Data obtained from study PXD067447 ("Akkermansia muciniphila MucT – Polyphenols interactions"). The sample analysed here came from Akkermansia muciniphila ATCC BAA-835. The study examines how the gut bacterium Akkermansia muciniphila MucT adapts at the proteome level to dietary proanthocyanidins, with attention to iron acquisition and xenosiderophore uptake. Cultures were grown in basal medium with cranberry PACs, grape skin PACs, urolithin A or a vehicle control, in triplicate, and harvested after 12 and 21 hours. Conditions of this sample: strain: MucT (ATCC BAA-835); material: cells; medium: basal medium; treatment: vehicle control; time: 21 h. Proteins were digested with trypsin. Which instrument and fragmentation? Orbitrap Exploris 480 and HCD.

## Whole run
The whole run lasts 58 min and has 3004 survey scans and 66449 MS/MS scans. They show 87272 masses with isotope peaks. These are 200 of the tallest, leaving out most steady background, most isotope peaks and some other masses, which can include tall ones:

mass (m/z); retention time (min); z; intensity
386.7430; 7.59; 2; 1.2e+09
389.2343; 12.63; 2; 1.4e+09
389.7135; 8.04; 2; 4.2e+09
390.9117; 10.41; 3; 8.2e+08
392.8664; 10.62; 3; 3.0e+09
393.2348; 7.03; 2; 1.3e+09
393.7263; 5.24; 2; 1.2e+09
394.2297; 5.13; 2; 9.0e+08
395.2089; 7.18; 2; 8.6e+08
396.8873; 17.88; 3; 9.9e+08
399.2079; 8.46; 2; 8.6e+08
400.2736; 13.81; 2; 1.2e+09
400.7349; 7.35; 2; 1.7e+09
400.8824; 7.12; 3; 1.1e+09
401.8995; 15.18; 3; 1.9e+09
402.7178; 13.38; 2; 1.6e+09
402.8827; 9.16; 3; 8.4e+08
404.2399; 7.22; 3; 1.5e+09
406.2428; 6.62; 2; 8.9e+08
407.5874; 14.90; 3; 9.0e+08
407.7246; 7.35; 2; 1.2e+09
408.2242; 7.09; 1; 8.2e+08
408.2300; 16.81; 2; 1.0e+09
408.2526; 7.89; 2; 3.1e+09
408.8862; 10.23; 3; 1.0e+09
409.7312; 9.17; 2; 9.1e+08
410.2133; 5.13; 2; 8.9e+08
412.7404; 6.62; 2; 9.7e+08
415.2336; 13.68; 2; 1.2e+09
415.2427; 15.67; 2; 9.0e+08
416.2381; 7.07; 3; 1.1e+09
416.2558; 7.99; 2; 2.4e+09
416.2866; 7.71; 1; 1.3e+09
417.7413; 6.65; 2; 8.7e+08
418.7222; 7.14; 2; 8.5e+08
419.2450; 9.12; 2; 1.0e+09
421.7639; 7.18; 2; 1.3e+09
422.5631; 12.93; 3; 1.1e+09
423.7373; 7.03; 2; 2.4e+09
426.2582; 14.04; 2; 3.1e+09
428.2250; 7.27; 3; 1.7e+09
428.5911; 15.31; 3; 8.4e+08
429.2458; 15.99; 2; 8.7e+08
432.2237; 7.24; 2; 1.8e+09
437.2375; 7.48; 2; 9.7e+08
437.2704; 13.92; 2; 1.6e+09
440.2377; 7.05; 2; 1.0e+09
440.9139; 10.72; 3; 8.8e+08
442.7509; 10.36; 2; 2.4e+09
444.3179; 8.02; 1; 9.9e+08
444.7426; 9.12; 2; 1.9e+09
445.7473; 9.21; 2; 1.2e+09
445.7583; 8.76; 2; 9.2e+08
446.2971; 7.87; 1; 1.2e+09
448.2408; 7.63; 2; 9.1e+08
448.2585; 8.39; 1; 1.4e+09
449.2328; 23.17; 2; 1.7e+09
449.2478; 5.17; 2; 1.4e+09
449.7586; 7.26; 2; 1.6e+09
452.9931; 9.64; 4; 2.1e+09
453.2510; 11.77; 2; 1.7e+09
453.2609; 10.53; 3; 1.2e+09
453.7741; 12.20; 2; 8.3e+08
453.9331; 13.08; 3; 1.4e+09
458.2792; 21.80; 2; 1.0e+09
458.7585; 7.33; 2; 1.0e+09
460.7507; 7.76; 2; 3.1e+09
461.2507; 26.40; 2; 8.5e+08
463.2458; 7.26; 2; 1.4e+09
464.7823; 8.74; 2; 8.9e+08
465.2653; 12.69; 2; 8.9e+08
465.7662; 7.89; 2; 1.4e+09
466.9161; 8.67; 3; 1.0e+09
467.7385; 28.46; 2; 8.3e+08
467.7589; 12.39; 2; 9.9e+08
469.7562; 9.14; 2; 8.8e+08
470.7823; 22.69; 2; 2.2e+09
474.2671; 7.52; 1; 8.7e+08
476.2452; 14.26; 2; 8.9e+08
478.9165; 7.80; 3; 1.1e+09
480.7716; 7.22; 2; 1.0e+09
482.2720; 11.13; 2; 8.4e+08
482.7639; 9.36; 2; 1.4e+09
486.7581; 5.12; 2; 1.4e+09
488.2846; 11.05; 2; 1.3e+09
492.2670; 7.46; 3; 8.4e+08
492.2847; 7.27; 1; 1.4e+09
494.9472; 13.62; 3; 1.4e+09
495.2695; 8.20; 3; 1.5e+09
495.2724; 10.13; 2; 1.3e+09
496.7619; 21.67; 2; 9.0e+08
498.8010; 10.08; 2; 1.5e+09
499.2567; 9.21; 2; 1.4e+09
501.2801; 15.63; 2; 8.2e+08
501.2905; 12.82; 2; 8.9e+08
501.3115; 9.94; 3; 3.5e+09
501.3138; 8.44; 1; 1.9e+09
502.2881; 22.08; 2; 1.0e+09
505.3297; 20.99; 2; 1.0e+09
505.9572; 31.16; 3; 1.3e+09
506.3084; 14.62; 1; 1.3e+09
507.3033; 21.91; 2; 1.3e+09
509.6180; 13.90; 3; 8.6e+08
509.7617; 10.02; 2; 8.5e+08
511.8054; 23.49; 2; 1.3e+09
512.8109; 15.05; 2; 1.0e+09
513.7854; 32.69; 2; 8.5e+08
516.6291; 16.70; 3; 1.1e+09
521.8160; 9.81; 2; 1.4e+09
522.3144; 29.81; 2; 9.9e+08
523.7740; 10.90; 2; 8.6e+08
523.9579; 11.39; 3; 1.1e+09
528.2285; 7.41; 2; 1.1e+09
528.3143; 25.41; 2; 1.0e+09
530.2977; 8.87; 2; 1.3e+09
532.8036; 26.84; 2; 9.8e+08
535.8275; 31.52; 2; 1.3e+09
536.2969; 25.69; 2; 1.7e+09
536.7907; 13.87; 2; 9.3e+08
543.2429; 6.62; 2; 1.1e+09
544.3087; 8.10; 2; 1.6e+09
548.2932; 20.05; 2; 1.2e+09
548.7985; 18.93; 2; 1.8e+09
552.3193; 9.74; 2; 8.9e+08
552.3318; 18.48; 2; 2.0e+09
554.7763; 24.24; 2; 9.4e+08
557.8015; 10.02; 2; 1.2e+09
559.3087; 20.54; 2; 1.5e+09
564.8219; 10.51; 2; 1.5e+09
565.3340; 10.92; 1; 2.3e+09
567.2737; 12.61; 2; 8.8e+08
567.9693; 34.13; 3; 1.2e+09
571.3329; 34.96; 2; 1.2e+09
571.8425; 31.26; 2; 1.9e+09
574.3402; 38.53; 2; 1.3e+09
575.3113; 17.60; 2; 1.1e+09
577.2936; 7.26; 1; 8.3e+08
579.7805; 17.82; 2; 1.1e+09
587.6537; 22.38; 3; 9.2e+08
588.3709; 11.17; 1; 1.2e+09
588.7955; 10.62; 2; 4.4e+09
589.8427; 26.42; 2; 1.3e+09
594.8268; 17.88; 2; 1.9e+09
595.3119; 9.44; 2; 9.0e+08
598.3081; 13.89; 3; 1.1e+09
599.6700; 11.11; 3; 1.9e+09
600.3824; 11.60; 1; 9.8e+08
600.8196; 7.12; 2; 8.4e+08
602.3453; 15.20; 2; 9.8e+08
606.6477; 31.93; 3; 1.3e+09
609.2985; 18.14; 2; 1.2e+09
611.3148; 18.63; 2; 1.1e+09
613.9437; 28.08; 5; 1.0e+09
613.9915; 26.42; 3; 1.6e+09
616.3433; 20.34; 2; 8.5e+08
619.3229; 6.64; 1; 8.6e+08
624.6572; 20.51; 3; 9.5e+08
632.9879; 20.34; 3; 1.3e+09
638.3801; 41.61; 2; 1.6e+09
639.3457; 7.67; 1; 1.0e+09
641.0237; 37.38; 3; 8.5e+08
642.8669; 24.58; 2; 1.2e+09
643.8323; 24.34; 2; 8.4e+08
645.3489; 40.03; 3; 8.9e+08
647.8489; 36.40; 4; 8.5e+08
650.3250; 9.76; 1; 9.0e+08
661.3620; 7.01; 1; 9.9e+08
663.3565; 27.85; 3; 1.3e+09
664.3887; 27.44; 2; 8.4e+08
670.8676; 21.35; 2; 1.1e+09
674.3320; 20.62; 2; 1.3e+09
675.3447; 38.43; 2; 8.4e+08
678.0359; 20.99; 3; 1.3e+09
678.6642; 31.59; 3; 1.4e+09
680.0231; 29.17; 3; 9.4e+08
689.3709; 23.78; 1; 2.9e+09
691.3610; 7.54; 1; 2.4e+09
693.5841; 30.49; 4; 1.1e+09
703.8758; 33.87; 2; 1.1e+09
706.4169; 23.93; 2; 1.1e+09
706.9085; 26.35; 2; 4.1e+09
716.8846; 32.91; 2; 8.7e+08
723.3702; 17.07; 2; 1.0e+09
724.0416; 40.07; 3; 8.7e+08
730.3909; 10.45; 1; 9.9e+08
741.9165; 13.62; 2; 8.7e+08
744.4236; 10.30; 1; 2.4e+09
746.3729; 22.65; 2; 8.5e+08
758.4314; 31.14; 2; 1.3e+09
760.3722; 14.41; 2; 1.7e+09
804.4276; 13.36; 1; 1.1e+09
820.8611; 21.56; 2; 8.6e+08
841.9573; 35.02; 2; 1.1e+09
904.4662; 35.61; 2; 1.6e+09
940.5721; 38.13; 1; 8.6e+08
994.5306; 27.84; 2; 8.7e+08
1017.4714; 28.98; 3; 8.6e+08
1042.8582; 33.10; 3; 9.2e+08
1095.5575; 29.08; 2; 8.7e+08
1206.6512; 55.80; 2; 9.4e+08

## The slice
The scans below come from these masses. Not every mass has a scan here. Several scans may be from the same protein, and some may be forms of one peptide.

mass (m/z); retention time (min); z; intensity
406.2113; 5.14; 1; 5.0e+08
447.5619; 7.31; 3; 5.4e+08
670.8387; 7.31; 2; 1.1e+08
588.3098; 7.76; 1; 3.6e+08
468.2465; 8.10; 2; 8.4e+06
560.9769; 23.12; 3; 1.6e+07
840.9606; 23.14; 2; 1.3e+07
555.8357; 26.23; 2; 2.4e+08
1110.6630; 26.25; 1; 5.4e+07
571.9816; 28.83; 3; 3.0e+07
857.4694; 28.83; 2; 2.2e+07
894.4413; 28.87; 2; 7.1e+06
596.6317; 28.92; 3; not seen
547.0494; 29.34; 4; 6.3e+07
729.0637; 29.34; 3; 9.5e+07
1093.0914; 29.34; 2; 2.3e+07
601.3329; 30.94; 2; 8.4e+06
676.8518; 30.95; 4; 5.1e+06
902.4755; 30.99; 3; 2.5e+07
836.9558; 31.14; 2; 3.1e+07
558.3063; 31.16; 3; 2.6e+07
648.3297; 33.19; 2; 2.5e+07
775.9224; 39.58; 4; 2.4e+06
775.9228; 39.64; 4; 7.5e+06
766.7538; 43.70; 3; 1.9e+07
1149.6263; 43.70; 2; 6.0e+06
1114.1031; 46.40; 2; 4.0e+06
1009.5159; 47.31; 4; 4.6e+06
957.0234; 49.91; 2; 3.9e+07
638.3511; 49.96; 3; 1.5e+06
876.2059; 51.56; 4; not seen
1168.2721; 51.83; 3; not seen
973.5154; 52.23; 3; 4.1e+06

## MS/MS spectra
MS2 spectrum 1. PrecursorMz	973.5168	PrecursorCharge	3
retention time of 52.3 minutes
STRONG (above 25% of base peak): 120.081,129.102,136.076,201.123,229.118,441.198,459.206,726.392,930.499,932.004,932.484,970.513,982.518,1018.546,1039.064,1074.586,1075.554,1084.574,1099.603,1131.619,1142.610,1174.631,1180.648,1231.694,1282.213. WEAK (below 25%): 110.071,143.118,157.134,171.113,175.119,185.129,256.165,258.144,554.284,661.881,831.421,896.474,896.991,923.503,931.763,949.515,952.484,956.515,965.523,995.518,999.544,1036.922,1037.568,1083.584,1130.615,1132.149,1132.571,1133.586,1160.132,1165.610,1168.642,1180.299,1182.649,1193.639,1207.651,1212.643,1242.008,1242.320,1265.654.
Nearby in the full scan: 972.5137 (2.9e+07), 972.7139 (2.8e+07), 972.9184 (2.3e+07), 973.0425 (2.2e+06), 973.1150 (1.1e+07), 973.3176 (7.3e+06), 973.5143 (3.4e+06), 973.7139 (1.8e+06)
Suggested sequence: DLETISLALTAAETGHLVLGTLHTGSAAR
Probability correct: 90%
What each peak is: y1 175.119 | y10 970.513 | y11 1083.584 | y12 1182.649 | y23++ 1130.615 | b2 229.118 | b4 459.206 | b9 956.515 | y10-H2O 952.484 | y12-NH3 1165.610 | b4-H2O 441.198 | b5-H2O 554.284 | a2 201.123 | imm(H) 110.071

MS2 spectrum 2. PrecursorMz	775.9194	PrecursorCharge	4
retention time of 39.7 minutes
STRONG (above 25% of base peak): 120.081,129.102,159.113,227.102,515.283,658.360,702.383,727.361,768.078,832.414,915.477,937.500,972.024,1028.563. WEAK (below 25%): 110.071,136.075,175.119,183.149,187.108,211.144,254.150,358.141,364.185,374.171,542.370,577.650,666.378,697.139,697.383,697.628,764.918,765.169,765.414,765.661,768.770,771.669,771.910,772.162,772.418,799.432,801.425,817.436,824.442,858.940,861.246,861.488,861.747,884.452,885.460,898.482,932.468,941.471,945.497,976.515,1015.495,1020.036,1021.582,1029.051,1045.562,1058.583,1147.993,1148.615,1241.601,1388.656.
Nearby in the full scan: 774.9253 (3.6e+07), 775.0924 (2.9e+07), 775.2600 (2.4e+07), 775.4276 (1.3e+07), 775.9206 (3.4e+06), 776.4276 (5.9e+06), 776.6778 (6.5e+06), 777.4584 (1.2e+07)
Suggested sequence: TVDRVLDVFPVEQRDQIRIMVSESLR
Probability correct: 60%
What each peak is: y1 175.119 | y11++ 666.378 | y14+++ 577.650 | y17++ 1028.563 | y19+++ 768.078 | y23++++ 697.139 | b7 799.432 | b8 898.482 | b9 1045.562 | b15++ 885.460 | y17-NH3++ 1020.036 | precursor-NH3++++ 771.669 | imm(F) 120.081 | y23++++ isotope 697.383

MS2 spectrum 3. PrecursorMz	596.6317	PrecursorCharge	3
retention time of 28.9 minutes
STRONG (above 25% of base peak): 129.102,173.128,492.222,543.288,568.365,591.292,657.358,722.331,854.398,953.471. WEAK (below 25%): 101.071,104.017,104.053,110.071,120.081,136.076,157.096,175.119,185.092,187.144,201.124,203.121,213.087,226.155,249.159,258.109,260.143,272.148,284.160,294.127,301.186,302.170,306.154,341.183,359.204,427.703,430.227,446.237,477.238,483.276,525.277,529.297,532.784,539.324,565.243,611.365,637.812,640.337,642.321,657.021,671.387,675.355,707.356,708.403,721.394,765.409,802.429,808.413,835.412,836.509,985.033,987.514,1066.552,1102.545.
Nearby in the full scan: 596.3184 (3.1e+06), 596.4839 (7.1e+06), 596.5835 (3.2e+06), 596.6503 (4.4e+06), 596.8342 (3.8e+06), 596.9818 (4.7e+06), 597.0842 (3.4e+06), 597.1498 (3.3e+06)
Suggested sequence: GALREDPDVIMVGEMR
Probability correct: 99%
What each peak is: y1 175.119 | y4 492.222 | y5 591.292 | y6 722.331 | y7 835.412 | b6 642.321 | b8 854.398 | b8++ 427.703 | b9 953.471 | b9++ 477.238 | b10 1066.552 | a2 101.071 | imm(M) 104.053

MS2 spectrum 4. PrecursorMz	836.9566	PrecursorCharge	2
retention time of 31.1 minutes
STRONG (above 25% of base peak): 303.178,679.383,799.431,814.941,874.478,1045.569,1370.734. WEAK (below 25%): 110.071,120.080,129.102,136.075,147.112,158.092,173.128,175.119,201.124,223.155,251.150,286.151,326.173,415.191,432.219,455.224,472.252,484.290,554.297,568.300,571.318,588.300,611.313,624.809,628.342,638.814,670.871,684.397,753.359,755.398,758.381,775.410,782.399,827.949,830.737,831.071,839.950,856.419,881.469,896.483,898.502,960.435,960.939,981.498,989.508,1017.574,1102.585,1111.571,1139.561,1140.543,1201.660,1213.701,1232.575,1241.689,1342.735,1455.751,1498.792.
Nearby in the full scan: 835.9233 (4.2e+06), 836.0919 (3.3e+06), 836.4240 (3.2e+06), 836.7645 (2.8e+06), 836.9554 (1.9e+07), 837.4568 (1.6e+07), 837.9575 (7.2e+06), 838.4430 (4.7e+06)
Suggested sequence: TVDRVLDVFPVEQR
Probability correct: 99%
What each peak is: y1 175.119 | y2 303.178 | y3 432.219 | y5 628.342 | y6 775.410 | y7 874.478 | y8 989.508 | y9 1102.585 | y10 1201.660 | y11++ 679.383 | b2 201.124 | b4 472.252 | b5 571.318 | b6 684.397 | b7 799.431 | b8 898.502 | b9 1045.569 | b11 1241.689 | b12 1370.734 | b13 1498.792 | y1-NH3 158.092 | y2-NH3 286.151 | y3-NH3 415.191 | y5-NH3 611.313 | y6-NH3 758.381 | y11-NH3++ 670.871 | y12-NH3 1455.751 | b4-NH3 455.224 | b5-NH3 554.297 | b7-NH3 782.399 | b8-NH3 881.469 | a2 173.128 | a9 1017.574 | a11 1213.701 | a12 1342.735 | precursor-H2O++ 827.949 | PVE internal 326.173 | DRVL internal 484.290 | imm(F) 120.080

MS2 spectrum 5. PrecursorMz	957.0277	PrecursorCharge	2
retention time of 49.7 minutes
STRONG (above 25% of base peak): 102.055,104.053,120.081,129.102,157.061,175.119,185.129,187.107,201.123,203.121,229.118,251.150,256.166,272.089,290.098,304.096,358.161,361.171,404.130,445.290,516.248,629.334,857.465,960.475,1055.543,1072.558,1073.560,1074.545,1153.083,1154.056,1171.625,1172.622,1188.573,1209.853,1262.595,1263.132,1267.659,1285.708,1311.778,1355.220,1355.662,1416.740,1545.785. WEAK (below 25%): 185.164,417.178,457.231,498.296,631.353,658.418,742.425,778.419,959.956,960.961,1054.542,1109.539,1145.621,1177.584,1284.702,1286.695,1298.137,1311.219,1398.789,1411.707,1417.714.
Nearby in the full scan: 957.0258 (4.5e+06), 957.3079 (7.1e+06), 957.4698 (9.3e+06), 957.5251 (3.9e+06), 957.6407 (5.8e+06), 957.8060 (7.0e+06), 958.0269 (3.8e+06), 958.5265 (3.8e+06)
Suggested sequence: ALAIEMLVNTPAIANCIR
Probability correct: 90%
What each peak is: y1 175.119 | y8 857.465 | y10 1072.558 | y11 1171.625 | y12 1284.702 | b2 185.129 | b3 256.166 | b5 498.296 | b6 629.334 | b7 742.425 | y10-H2O 1054.542 | imm(E) 102.055 | imm(M) 104.053 | y10 isotope 1073.560 | y11 isotope 1172.622

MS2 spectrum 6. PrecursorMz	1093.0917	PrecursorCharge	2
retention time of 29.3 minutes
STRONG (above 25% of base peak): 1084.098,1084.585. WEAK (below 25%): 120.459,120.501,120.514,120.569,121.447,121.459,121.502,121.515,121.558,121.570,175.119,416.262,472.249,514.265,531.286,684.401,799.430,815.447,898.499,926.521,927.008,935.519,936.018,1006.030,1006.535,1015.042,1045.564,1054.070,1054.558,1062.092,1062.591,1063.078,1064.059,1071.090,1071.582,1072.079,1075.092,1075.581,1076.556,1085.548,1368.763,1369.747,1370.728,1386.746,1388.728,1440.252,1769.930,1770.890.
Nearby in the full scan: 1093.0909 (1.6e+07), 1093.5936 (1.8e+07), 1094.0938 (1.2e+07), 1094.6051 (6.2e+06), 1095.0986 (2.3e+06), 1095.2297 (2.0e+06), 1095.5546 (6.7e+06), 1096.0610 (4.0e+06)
Against scan 4, this peptide measures about 512.27 Da heavier. Shared peaks include scan 4's b4, b6, b7, b8, b9, b12 and y1. Moved by the same mass, divided by the ion's charge: scan 4's y2 to 815.447 (y6 here), y7 to 1386.746 (y11 here), y11++ to 935.519 (y15++ here).
Suggested sequence: TVDRVLDVFPVEQRDQIR
Probability correct: 99%
What each peak is: y1 175.119 | y3 416.262 | y4 531.286 | y6 815.447 | y11 1386.746 | y15++ 935.519 | b4 472.249 | b6 684.401 | b7 799.430 | b8 898.499 | b9 1045.564 | b12 1370.728 | b15 1769.930 | b17++ 1006.030 | y4-NH3 514.265 | y15-H2O++ 926.521 | y15-NH3++ 927.008 | precursor-NH3++ 1084.585 | y15++ isotope 936.018 | b17++ isotope 1006.535

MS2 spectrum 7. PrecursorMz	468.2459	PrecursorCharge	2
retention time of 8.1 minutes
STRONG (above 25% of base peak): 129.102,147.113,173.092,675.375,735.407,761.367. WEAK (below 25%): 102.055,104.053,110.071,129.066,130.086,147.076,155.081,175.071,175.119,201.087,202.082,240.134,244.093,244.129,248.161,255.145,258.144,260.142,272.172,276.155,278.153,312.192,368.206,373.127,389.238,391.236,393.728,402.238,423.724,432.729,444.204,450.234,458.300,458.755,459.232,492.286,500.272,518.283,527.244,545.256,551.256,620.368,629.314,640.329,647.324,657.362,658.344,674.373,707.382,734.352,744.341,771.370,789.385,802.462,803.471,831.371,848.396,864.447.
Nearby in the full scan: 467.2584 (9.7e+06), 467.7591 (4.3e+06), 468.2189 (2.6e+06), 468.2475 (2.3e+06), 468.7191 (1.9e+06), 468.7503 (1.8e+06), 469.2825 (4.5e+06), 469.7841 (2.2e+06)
Suggested sequence: AEDKTIMK
Probability correct: 99%
What each peak is: y1 147.113 | y2 278.153 | y3 391.236 | y4 492.286 | y6 735.407 | y6++ 368.206 | y7 864.447 | y7++ 432.729 | b2 201.087 | b4 444.204 | b5 545.256 | b6 658.344 | b7 789.385 | y1-H2O 129.102 | y1-NH3 130.086 | y2-H2O 260.142 | y7-H2O++ 423.724 | b5-H2O 527.244 | b6-H2O 640.329 | b7-H2O 771.370 | a2 173.092 | imm(E) 102.055 | imm(M) 104.053

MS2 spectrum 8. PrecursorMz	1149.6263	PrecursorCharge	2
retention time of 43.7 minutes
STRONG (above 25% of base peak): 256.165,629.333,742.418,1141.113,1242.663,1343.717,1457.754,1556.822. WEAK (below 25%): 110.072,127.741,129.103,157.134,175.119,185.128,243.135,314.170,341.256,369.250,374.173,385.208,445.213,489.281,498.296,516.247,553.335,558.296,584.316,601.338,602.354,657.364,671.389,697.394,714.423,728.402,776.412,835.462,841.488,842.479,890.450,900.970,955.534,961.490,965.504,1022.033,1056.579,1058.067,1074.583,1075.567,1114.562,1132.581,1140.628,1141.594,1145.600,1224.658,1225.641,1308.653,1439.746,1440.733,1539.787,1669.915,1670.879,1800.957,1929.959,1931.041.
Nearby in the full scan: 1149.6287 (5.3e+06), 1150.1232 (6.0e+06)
Against scan 5, this peptide measures about 385.20 Da heavier. Recurring here: scan 5's b2, b3, b5, b6 and b7. Moved by the same mass: that scan's y8 to 1242.663 (y11 here), y10 to 1457.754 (y13 here), y11 to 1556.822 (y14 here), y12 to 1669.915 (y15 here).
Suggested sequence: ALAIEMLVNTPAIANC[Propionamide]IREGK
Probability correct: 90%
What each peak is: y4 489.281 | y5 602.354 | y6 776.412 | y7 890.450 | y8 961.490 | y9 1074.583 | y10 1145.600 | y11 1242.663 | y12 1343.717 | y13 1457.754 | y14 1556.822 | y15 1669.915 | y15++ 835.462 | y16 1800.957 | y16++ 900.970 | y17 1929.959 | y17++ 965.504 | y18++ 1022.033 | b2 185.128 | b3 256.165 | b4 369.250 | b5 498.296 | b6 629.333 | b7 742.418 | b8 841.488 | b9 955.534 | b10 1056.579 | b12 1224.658 | y1-H2O 129.103 | y11-NH3 1225.641 | y13-H2O 1439.746 | y13-NH3 1440.733 | y14-NH3 1539.787 | a2 157.134 | a4 341.256 | a6 601.338 | a7 714.423 | precursor-H2O++ 1140.628 | precursor-NH3++ 1141.113 | IE internal 243.135 | AIE internal 314.170 | IEM internal 374.173 | AIEM internal 445.213

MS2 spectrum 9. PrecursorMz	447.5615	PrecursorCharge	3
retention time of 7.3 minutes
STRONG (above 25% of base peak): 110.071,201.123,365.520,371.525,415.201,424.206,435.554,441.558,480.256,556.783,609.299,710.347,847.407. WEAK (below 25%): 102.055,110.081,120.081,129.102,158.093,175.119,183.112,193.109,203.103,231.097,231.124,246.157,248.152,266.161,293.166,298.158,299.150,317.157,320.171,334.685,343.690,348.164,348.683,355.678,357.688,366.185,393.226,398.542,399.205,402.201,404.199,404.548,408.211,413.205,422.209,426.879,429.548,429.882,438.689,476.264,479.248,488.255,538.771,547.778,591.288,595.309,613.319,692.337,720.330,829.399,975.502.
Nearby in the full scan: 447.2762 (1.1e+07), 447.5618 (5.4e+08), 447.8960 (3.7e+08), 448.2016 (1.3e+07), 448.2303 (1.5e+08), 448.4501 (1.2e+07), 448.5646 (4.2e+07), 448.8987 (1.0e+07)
Suggested sequence: EVHKHTESFAR
Probability correct: 99%
What each peak is: y1 175.119 | y2 246.157 | y3 393.226 | y4 480.256 | y5 609.299 | y6 710.347 | y6++ 355.678 | y7 847.407 | y7++ 424.206 | y8 975.502 | y8++ 488.255 | y9++ 556.783 | y9+++ 371.525 | y10+++ 404.548 | y1-NH3 158.093 | y5-H2O 591.288 | y6-H2O 692.337 | y7-H2O 829.399 | y7-H2O++ 415.201 | y8-H2O++ 479.248 | y9-H2O++ 547.778 | b3-H2O 348.164 | b4-H2O 476.264 | b5-H2O 613.319 | b6-H2O++ 357.688 | b7-H2O++ 422.209 | a1 102.055 | a2 201.123 | precursor-H2O+++ 441.558 | TE-CO internal 203.103 | TE internal 231.097 | HK internal 266.161 | imm(H) 110.071 | imm(F) 120.081

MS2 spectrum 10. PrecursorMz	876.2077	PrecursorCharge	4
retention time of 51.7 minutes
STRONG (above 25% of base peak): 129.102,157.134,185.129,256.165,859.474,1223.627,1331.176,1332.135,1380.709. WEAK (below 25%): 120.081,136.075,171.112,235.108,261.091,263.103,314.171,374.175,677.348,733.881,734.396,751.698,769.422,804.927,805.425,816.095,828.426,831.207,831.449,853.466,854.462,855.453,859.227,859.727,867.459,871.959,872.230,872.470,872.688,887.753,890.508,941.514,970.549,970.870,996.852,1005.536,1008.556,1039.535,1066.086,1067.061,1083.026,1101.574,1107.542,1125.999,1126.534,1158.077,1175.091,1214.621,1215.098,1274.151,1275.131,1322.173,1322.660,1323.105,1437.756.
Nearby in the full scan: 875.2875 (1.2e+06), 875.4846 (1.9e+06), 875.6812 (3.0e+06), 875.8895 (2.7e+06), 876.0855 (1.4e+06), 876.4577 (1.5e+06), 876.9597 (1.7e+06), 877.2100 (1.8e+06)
Suggested sequence: ALAIEMLVNTPAIANCIREGKT[Dehydrated]FM[Oxidation]IPGCIQTGK
Probability correct: 10%
Could also be: ALAIEMLVNTPAIANCIREGKTFM[Oxidation]IPGCIQT[Dehydrated]GK - 10%; ALAIEMLVNTPAIANCIRE[Dehydrated]GKTFM[Oxidation]IPGCIQTGK - 5%
What each peak is (best match): y20++ 1083.026 | y22++ 1175.091 | y23++ 1223.627 | y23+++ 816.095 | y24++ 1274.151 | y25++ 1331.176 | y26++ 1380.709 | b2 185.129 | b3 256.165 | y1-H2O 129.102 | y23-H2O++ 1214.621 | y23-NH3++ 1215.098 | y25-H2O++ 1322.173 | y25-NH3++ 1322.660 | b10-NH3 1039.535 | a2 157.134 | precursor-NH3++++ 871.959 | EM internal 261.091 | AIE internal 314.171 | IEM internal 374.175 | imm(F) 120.081

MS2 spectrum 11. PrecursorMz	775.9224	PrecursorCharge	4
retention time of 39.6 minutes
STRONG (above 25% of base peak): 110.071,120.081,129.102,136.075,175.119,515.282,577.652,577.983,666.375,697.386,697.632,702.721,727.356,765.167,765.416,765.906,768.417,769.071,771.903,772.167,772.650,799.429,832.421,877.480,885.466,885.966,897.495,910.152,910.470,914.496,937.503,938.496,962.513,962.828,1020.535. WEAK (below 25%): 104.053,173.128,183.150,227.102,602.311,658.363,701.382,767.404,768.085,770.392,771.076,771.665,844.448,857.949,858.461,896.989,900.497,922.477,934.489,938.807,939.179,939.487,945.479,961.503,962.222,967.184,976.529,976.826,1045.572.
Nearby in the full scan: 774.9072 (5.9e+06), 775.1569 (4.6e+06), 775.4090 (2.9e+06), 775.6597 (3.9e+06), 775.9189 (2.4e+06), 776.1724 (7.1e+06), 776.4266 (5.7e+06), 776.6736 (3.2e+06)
Against scan 6, this peptide measures about 915.49 Da heavier. Recurring here: that scan's b7, b9 and y1.
Suggested sequence: TVDRVLDVFPVEQRDQIRIMVSESLR
Probability correct: 90%
What each peak is: y1 175.119 | y11++ 666.375 | y14+++ 577.652 | y19+++ 768.085 | b7 799.429 | b9 1045.572 | b15++ 885.466 | b24+++ 938.496 | a2 173.128 | precursor-NH3++++ 771.665 | imm(M) 104.053 | imm(F) 120.081 | y14+++ isotope 577.983 | b15++ isotope 885.966

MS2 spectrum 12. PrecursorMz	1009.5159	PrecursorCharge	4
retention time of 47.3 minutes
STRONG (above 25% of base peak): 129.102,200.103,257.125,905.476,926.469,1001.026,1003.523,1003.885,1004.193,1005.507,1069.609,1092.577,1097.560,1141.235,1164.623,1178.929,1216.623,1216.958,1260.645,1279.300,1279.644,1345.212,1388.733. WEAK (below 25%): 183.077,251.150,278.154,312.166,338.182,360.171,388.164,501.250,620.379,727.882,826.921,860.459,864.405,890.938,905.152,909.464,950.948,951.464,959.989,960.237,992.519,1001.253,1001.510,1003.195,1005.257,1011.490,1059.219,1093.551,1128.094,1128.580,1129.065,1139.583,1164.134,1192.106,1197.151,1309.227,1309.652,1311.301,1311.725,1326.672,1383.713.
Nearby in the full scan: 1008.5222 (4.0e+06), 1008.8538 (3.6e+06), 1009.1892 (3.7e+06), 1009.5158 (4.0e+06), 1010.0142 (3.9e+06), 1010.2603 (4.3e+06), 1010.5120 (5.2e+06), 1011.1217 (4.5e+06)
Suggested sequence: AQGMILMDDSLRALHQAGLITTEDCIFRAEDKTIMK
Probability correct: 90%
What each peak is: y2 278.154 | y5 620.379 | y12++ 727.882 | y16++ 950.948 | y19++ 1092.577 | y20++ 1128.094 | y21++ 1192.106 | y22++ 1260.645 | y28+++ 1059.219 | y29+++ 1097.560 | y30+++ 1141.235 | y31+++ 1178.929 | y32+++ 1216.623 | y34+++ 1279.300 | b2 200.103 | b3 257.125 | b4 388.164 | b5 501.250 | b15++ 826.921 | b16++ 890.938 | b17++ 926.469 | y1-H2O 129.102 | b2-NH3 183.077 | a4 360.171 | precursor-NH3++++ 1005.257 | precursor-NH3++++ isotope 1005.507 | y32+++ isotope 1216.958 | y34+++ isotope 1279.644

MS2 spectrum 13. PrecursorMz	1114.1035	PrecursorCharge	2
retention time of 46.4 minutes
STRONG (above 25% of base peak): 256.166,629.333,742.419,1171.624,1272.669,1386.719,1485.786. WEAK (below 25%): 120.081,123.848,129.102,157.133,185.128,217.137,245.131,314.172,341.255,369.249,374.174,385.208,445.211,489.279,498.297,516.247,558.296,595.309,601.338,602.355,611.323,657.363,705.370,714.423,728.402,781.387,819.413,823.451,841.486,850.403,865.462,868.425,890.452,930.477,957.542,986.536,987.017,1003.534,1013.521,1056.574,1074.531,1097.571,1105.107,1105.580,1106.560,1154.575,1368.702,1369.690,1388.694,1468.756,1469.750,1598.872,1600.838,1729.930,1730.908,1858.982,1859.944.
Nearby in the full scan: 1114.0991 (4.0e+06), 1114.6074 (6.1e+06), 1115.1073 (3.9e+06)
Compared with scan 8, the neutral mass is about 71.05 Da lighter. Shared peaks include that scan's b4, b5, b6, b7, b8, b10, y4 and y5. Shifted by that mass: that scan's y6 to 705.370, y7 to 819.413, y8 to 890.452, y9 to 1003.534, y11 to 1171.624.
Suggested sequence: ALAIEMLVNTPAIANCIREGK
Probability correct: 99%
What each peak is: y4 489.279 | y5 602.355 | y6 705.370 | y7 819.413 | y8 890.452 | y9 1003.534 | y11 1171.624 | y12 1272.669 | y13 1386.719 | y14 1485.786 | y15 1598.872 | y16 1729.930 | y16++ 865.462 | y18++ 986.536 | b2 185.128 | b3 256.166 | b4 369.249 | b5 498.297 | b6 629.333 | b7 742.419 | b8 841.486 | b10 1056.574 | y1-H2O 129.102 | y13-H2O 1368.702 | y13-NH3 1369.690 | y14-NH3 1468.756 | y19-NH3++ 1013.521 | b6-H2O 611.323 | a2 157.133 | a4 341.255 | a6 601.338 | a7 714.423 | precursor-H2O++ 1105.107 | precursor-NH3++ 1105.580 | ML-CO internal 217.137 | ML internal 245.131 | AIE internal 314.172 | IEM internal 374.174 | AIEM internal 445.211 | y14-NH3 isotope 1469.750

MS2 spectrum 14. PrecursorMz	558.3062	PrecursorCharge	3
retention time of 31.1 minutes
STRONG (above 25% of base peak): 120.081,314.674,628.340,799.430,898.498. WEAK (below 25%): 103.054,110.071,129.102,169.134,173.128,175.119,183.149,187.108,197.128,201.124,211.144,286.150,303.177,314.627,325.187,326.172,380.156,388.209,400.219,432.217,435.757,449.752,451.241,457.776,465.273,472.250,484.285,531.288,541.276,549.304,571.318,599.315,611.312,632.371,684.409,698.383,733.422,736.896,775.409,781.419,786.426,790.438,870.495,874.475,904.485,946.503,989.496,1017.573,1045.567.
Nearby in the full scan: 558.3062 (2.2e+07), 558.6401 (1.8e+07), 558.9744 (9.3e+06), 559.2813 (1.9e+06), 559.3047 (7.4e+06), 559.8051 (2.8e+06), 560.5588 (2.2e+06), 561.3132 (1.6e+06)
Same neutral mass as scan 4, at another charge and at about the same time. Shared peaks include scan 4's b9, y1, y2, y3, y5, y6, y7 and y8.
Suggested sequence: TVDRVLDVFPVEQR
Probability correct: 99%
What each peak is: y1 175.119 | y2 303.177 | y3 432.217 | y4 531.288 | y5 628.340 | y5++ 314.674 | y6 775.409 | y6++ 388.209 | y7 874.475 | y8 989.496 | y12++ 736.896 | y13++ 786.426 | b2 201.124 | b4 472.250 | b5 571.318 | b6 684.409 | b7 799.430 | b7++ 400.219 | b8 898.498 | b8++ 449.752 | b9 1045.567 | y2-NH3 286.150 | y5-NH3 611.312 | b7-H2O 781.419 | a2 173.128 | a9 1017.573 | PV-CO internal 169.134 | PV internal 197.128 | PVE internal 326.172 | DRVL internal 484.285 | imm(F) 120.081

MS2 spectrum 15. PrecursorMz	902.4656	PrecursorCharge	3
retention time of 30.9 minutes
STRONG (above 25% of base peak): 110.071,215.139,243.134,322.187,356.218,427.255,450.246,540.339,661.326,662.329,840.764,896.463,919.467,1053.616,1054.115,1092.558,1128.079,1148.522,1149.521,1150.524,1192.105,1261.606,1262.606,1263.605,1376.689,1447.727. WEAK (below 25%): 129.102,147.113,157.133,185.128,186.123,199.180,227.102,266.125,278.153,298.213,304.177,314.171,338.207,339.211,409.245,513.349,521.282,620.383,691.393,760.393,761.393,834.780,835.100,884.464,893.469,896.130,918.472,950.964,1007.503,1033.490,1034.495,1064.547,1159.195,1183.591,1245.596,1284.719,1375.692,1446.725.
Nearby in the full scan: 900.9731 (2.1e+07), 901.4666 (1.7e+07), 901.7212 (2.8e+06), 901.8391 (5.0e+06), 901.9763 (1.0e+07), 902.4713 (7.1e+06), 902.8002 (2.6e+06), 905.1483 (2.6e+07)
Suggested sequence: ALHQAGLITTEDCIFRAEDKTIMK selected as M+1
Probability correct: 90%
What each peak is: y1 147.113 | y2 278.153 | y5 620.383 | y16++ 950.964 | y17++ 1007.503 | y19++ 1092.558 | y20++ 1128.079 | y21++ 1192.105 | b2 185.128 | b3 322.187 | b4 450.246 | b5 521.282 | b7 691.393 | y1-H2O 129.102 | y21-NH3++ 1183.591 | b3-H2O 304.177 | b19-NH3++ 1034.495 | a2 157.133 | precursor-H2O+++ 896.130 | precursor-NH3+++ 896.463 | imm(H) 110.071

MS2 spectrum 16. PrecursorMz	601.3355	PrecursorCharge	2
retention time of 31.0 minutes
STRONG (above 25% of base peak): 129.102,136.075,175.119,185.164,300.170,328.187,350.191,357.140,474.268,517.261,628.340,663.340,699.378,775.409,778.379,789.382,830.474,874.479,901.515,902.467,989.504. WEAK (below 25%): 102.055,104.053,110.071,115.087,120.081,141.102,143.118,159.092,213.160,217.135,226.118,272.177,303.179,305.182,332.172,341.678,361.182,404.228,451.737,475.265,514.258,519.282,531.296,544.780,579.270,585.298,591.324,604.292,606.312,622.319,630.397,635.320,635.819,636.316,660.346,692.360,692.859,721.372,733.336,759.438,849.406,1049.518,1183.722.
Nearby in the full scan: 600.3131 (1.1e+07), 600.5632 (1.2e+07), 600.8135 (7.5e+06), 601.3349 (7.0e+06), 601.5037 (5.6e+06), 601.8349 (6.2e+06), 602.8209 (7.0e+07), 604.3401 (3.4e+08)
Relative to scan 14, the neutral mass is about 471.24 Da lighter. The peaks in common include scan 14's y1, y2, y5, y6, y7 and y8. Moved by the same mass: that scan's b7 to 328.187 (b3 here).
Suggested sequence: VLDVFPVEQR
Probability correct: 99%
What each peak is: y1 175.119 | y2 303.179 | y5 628.340 | y6 775.409 | y7 874.479 | y8 989.504 | b2 213.160 | b3 328.187 | y4-NH3 514.258 | a2 185.164 | imm(E) 102.055 | imm(F) 120.081
Another precursor seems to contribute: KNKWMAEHMLLLGIESPDGTK [z=4] - y3 305.182 | y5 517.261 | y6 604.292 | y7 733.336

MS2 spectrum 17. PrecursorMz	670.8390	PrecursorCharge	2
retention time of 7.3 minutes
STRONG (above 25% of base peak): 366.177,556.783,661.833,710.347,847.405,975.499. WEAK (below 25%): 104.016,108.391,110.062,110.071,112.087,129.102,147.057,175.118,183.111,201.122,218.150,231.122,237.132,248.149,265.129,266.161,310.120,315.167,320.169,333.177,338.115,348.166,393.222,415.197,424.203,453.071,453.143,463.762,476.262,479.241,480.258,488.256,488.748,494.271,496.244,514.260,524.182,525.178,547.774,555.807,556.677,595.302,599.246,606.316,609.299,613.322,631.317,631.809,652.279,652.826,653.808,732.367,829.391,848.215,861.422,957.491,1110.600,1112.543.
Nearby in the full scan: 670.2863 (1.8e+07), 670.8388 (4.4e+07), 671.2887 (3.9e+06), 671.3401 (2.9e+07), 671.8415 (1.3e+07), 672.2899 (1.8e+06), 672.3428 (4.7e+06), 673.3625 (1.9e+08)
The same neutral mass as scan 9, in a different charge state and at about the same time. The peaks in common include scan 9's y4, y5, y6, y7, y7++, y8, y8++ and y9++.
Suggested sequence: EVHKHTESFAR
Probability correct: 99%
What each peak is: y1 175.118 | y3 393.222 | y4 480.258 | y5 609.299 | y6 710.347 | y7 847.405 | y7++ 424.203 | y8 975.499 | y8++ 488.256 | y9 1112.543 | y9++ 556.783 | y10++ 606.316 | b3 366.177 | b4 494.271 | b6 732.367 | b7 861.422 | y7-H2O 829.391 | y7-H2O++ 415.197 | y8-H2O 957.491 | y8-H2O++ 479.241 | y9-H2O++ 547.774 | b3-H2O 348.166 | b4-H2O 476.262 | b5-H2O 613.322 | a2 201.122 | precursor-H2O++ 661.833 | HK internal 266.161 | imm(H) 110.071 | imm(R-NH3) 112.087

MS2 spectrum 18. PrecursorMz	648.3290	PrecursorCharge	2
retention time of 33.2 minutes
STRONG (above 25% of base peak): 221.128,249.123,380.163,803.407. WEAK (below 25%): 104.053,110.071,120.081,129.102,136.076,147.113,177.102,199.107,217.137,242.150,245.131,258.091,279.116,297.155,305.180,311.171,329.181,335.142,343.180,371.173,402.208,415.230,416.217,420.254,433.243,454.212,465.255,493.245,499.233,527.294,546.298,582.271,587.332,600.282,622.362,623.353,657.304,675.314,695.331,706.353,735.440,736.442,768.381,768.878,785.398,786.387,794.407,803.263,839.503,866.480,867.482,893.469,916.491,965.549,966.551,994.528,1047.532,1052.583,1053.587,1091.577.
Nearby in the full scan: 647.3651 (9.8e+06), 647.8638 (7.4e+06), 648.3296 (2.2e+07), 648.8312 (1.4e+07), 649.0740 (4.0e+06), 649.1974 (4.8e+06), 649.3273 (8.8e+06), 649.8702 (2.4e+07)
Suggested sequence: TFMIPGCIQTGK
Probability correct: 99%
What each peak is: y1 147.113 | y3 305.180 | y4 433.243 | y7 706.353 | y8 803.407 | y8++ 402.208 | y9 916.491 | y10 1047.532 | b2 249.123 | b3 380.163 | b4 493.245 | y1-H2O 129.102 | y4-H2O 415.230 | y4-NH3 416.217 | y8-H2O 785.398 | y8-NH3 786.387 | a2 221.128 | a4 465.255 | MI-CO internal 217.137 | MI internal 245.131 | PGC internal 258.091 | FM internal 279.116 | IPGC internal 371.173 | PGCIQ internal 499.233 | PGCIQT internal 600.282 | imm(M) 104.053 | imm(F) 120.081
Another precursor seems to contribute: AGLSVMIEAFKK [z=2] - b3 242.150 | b4 329.181 | y6 735.440 | y7 866.480 | y8 965.549 | y9 1052.583

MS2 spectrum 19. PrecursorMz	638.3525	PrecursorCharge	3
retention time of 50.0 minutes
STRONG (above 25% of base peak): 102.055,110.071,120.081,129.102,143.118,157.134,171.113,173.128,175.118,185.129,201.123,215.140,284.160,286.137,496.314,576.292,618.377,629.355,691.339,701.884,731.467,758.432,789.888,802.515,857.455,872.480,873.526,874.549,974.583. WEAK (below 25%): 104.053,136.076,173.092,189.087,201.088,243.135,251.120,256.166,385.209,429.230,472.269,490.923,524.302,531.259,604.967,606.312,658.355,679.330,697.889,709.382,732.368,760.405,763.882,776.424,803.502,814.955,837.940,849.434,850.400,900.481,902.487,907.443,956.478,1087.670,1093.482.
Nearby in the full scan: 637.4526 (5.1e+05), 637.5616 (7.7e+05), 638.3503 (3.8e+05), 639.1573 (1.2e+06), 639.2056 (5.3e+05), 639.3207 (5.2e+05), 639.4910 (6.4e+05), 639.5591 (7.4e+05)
The same neutral mass as scan 5, in a different charge state and at about the same time. Shared peaks include scan 5's b2, b3, y1 and y8.
Suggested sequence: ALAIEMLVNTPAIANCIR
Probability correct: 90%
What each peak is: y1 175.118 | y5 576.292 | y7 760.405 | y8 857.455 | y8++ 429.230 | b2 185.129 | b3 256.166 | y14-H2O++ 763.882 | a2 157.134 | imm(E) 102.055 | imm(M) 104.053

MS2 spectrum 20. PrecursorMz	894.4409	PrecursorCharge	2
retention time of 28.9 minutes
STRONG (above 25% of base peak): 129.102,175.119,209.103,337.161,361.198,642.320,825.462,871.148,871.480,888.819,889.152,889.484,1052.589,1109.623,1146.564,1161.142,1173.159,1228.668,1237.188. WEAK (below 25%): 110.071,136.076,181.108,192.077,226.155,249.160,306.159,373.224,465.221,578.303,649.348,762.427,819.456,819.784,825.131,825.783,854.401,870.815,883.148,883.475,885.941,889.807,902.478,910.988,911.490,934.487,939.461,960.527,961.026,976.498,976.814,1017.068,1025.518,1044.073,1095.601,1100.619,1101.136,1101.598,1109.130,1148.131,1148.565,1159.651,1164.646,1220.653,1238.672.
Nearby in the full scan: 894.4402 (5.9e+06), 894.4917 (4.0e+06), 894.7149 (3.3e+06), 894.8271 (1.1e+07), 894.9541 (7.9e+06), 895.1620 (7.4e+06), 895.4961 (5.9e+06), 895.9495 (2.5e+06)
Same neutral mass as scan 3, in a different charge state and at about the same time. Recurring here: that scan's b6, b8 and y1.
Suggested sequence: GALREDPDVIMVGEMR
Probability correct: 90%
What each peak is: y1 175.119 | y2 306.159 | y8 934.487 | y10 1146.564 | b6 642.320 | b8 854.401

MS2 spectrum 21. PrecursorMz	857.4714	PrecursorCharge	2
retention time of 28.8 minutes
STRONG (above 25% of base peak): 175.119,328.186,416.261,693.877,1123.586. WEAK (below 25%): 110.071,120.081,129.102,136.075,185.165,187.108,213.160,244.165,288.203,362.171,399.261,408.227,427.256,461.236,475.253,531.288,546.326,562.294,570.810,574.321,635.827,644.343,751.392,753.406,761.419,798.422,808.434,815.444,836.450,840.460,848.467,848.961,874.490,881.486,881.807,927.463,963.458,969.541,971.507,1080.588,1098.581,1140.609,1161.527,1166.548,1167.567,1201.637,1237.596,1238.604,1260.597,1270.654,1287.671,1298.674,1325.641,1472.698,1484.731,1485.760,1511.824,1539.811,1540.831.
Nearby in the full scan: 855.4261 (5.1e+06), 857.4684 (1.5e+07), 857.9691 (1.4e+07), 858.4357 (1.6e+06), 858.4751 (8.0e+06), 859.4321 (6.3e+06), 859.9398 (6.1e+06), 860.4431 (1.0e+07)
Against scan 6, this peptide measures about 471.24 Da lighter. The peaks in common include that scan's y1, y3, y4 and y6. Moved by the same mass: that scan's b6 to 213.160 (b2 here), b7 to 328.186 (b3 here), b8 to 427.256 (b4 here), b9 to 574.321 (b5 here), b15 to 1298.674 (b11 here).
Suggested sequence: VLDVFPVEQRDQIR
Probability correct: 99%
What each peak is: y1 175.119 | y2 288.203 | y3 416.261 | y4 531.288 | y6 815.444 | y9 1140.609 | y9++ 570.810 | y10 1287.671 | y10++ 644.343 | y11++ 693.877 | y12++ 751.392 | b2 213.160 | b3 328.186 | b4 427.256 | b5 574.321 | b11 1298.674 | b13 1539.811 | y6-NH3 798.422 | y7-NH3 927.463 | y9-NH3 1123.586 | y9-NH3++ 562.294 | y10-NH3 1270.654 | y10-NH3++ 635.827 | a2 185.165 | a4 399.261 | a5 546.326 | a13 1511.824 | precursor-H2O++ 848.467 | precursor-NH3++ 848.961 | DVF internal 362.171 | LDVF internal 475.253 | imm(F) 120.081

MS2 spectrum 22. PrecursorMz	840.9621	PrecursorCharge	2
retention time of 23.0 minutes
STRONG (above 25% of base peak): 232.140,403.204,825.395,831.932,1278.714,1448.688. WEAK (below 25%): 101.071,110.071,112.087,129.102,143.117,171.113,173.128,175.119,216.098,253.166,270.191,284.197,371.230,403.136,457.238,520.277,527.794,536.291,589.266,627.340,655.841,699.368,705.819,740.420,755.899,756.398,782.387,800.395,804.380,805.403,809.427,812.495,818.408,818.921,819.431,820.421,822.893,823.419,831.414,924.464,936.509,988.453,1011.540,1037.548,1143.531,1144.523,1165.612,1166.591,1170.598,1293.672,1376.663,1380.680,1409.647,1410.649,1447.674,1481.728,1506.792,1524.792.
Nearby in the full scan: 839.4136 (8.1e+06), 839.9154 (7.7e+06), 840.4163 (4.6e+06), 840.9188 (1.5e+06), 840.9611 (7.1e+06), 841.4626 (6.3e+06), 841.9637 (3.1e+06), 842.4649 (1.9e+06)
Suggested sequence: GIISQQLVPRADGNGR
Probability correct: 99%
What each peak is: y1 175.119 | y2 232.140 | y4 403.204 | y6 589.266 | y10++ 527.794 | y12++ 655.841 | y13++ 699.368 | y14++ 755.899 | b2 171.113 | b3 284.197 | b4 371.230 | b6 627.340 | b7 740.420 | b12 1278.714 | b15 1506.792 | y8-NH3 825.395 | y9-NH3 924.464 | y10-NH3 1037.548 | y11-NH3 1165.612 | y12-NH3 1293.672 | y13-NH3 1380.680 | a2 143.117 | SQ internal 216.098 | ISQQ internal 457.238 | imm(Q) 101.071 | imm(R-NH3) 112.087

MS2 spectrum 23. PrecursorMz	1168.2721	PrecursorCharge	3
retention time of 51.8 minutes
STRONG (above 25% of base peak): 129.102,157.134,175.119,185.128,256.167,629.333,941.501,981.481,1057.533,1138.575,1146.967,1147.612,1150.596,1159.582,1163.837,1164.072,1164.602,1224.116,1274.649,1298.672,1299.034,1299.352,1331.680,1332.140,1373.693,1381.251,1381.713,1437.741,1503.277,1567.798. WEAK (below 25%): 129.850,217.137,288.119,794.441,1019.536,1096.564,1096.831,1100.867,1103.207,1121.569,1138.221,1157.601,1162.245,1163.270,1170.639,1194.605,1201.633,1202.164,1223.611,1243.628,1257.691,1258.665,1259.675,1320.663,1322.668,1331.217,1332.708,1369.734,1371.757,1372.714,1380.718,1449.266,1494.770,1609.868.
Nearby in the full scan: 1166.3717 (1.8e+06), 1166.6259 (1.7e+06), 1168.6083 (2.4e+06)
Suggested sequence: ALAIEMLVNTPAIAN[Ammonia-loss]CIREGKTFM[Oxidation]IPGCIQTGK
Probability correct: 20%
Could also be: ALAIEMLVNTPAIANCIREGKTFM[Oxidation]IPGCIQ[Ammonia-loss]TGK - 5%
What each peak is (best match): y23++ 1224.116 | y24++ 1274.649 | y25++ 1331.680 | y27++ 1437.741 | y28++ 1503.277 | y29++ 1567.798 | b2 185.128 | b3 256.167 | b6 629.333 | b21++ 1096.564 | y1-H2O 129.102 | y25-H2O++ 1322.668 | y28-NH3++ 1494.770 | b22-NH3++ 1138.575 | a2 157.134 | precursor-H2O+++ 1162.245

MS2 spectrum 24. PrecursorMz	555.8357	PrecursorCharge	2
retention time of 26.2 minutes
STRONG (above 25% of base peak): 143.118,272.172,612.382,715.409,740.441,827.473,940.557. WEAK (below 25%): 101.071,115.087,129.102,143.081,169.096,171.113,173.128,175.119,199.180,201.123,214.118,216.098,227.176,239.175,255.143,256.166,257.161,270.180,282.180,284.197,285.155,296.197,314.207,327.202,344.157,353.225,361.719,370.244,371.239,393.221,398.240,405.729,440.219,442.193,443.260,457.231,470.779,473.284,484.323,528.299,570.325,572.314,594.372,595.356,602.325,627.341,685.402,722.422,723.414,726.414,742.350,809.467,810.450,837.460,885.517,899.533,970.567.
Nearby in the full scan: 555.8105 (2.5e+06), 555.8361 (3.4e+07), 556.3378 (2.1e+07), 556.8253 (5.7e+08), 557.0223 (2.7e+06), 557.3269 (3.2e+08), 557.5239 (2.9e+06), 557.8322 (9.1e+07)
Compared with scan 22, this peptide measures about 570.25 Da lighter. Shared peaks include scan 22's b2, b3, b6 and y1. Moved by the same mass, divided by the ion's charge: scan 22's y14++ to 470.779 (y8++ here).
Suggested sequence: GIISQQLVPR
Probability correct: 99%
What each peak is: y1 175.119 | y2 272.172 | y3 371.239 | y4 484.323 | y5 612.382 | y7 827.473 | y8 940.557 | y8++ 470.779 | b2 171.113 | b3 284.197 | b6 627.341 | y2-NH3 255.143 | y5-NH3 595.356 | y7-H2O 809.467 | y7-NH3 810.450 | y7-NH3++ 405.729 | b7-H2O 722.422 | a2 143.118 | IS-CO internal 173.128 | II-CO internal 199.180 | IS internal 201.123 | SQ internal 216.098 | II internal 227.176 | IIS-H2O internal 296.197 | IIS internal 314.207 | SQQ internal 344.157 | imm(Q) 101.071
Another precursor seems to contribute: AAAALIEANIR [z=2] - b2 143.081 | b3 214.118 | b4 285.155 | b5 398.240 | y4 473.284 | y5 602.325 | y6 715.409 | y8 899.533 | y9 970.567

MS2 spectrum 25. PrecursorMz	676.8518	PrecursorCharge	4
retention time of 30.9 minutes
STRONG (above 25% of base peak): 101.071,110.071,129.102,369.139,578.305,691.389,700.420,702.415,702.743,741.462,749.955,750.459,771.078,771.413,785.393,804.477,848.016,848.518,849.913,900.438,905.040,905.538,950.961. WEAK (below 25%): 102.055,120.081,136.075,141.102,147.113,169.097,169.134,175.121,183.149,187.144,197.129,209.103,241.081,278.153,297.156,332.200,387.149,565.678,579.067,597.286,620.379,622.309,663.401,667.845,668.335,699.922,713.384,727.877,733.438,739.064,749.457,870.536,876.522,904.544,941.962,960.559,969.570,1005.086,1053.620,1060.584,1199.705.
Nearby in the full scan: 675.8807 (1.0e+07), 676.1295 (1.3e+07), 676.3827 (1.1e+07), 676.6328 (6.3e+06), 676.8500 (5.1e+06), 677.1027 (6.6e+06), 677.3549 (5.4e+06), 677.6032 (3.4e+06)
Compared with scan 12, this peptide measures about 1330.66 Da lighter. The peaks in common include that scan's y2, y5, y12++ and y16++.
Suggested sequence: ALHQAGLITTEDCIFRAEDKTIMK
Probability correct: 90%
What each peak is: y1 147.113 | y2 278.153 | y5 620.379 | y12++ 727.877 | y13++ 785.393 | y14++ 849.913 | y15++ 900.438 | y16++ 950.961 | b6 578.305 | b7 691.389 | b8 804.477 | y1-H2O 129.102 | y16-H2O++ 941.962 | imm(Q) 101.071 | imm(E) 102.055 | imm(H) 110.071 | imm(F) 120.081

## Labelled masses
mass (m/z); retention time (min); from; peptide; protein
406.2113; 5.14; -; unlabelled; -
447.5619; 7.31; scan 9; EVHKHTESFAR; Twitching motility protein (B2ULW5)
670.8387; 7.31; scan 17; EVHKHTESFAR; Twitching motility protein (B2ULW5)
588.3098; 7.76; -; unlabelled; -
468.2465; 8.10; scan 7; AEDKTIMK; Twitching motility protein (B2ULW5)
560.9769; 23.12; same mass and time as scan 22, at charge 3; GIISQQLVPRADGNGR; Twitching motility protein (B2ULW5)
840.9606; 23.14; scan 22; GIISQQLVPRADGNGR; Twitching motility protein (B2ULW5)
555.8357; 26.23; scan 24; GIISQQLVPR; Twitching motility protein (B2ULW5)
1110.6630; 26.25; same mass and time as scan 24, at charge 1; GIISQQLVPR; Twitching motility protein (B2ULW5)
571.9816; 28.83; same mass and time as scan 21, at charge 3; VLDVFPVEQRDQIR; Twitching motility protein (B2ULW5)
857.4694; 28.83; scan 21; VLDVFPVEQRDQIR; Twitching motility protein (B2ULW5)
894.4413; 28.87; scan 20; GALREDPDVIMVGEMR; Twitching motility protein (B2ULW5)
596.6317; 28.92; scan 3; GALREDPDVIMVGEMR; Twitching motility protein (B2ULW5)
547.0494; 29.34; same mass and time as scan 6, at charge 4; TVDRVLDVFPVEQRDQIR; Twitching motility protein (B2ULW5)
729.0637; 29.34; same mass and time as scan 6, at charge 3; TVDRVLDVFPVEQRDQIR; Twitching motility protein (B2ULW5)
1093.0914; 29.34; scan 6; TVDRVLDVFPVEQRDQIR; Twitching motility protein (B2ULW5)
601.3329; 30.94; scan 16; VLDVFPVEQR; Twitching motility protein (B2ULW5)
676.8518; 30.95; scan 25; ALHQAGLITTEDCIFRAEDKTIMK; Twitching motility protein (B2ULW5)
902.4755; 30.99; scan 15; ALHQAGLITTEDCIFRAEDKTIMK selected as M+1; Twitching motility protein (B2ULW5)
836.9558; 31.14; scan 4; TVDRVLDVFPVEQR; Twitching motility protein (B2ULW5)
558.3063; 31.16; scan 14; TVDRVLDVFPVEQR; Twitching motility protein (B2ULW5)
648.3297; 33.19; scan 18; TFMIPGCIQTGK; Twitching motility protein (B2ULW5)
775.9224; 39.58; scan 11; TVDRVLDVFPVEQRDQIRIMVSESLR; Twitching motility protein (B2ULW5)
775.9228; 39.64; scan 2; TVDRVLDVFPVEQRDQIRIMVSESLR (uncertain); Twitching motility protein (B2ULW5), if the peptide is right
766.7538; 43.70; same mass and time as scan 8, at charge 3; ALAIEMLVNTPAIANC[Propionamide]IREGK; Twitching motility protein (B2ULW5)
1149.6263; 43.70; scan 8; ALAIEMLVNTPAIANC[Propionamide]IREGK; Twitching motility protein (B2ULW5)
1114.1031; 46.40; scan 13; ALAIEMLVNTPAIANCIREGK; Twitching motility protein (B2ULW5)
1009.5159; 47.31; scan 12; AQGMILMDDSLRALHQAGLITTEDCIFRAEDKTIMK; Twitching motility protein (B2ULW5)
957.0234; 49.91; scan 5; ALAIEMLVNTPAIANCIR; Twitching motility protein (B2ULW5)
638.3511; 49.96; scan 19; ALAIEMLVNTPAIANCIR; Twitching motility protein (B2ULW5)
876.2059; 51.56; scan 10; ALAIEMLVNTPAIANCIREGKT[Dehydrated]FM[Oxidation]IPGCIQTGK (only a guess); Twitching motility protein (B2ULW5), if the peptide is right
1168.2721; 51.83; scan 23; ALAIEMLVNTPAIAN[Ammonia-loss]CIREGKTFM[Oxidation]IPGCIQTGK (only a guess); Twitching motility protein (B2ULW5), if the peptide is right
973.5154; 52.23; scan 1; DLETISLALTAAETGHLVLGTLHTGSAAR; Twitching motility protein (B2ULW5)

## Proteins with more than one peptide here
- Scans 1, 3, 4, 5, 6, 7, 8, 9, 11, 12, 13, 14, 15, 16, 17, 18, 19, 20, 21, 22, 24 and 25: 16 peptides of Twitching motility protein (Amuc_0165, B2ULW5). These scans cover residues 185-195 and 199-354 of its 360 residues. Scans 2, 10 and 23 may belong here too.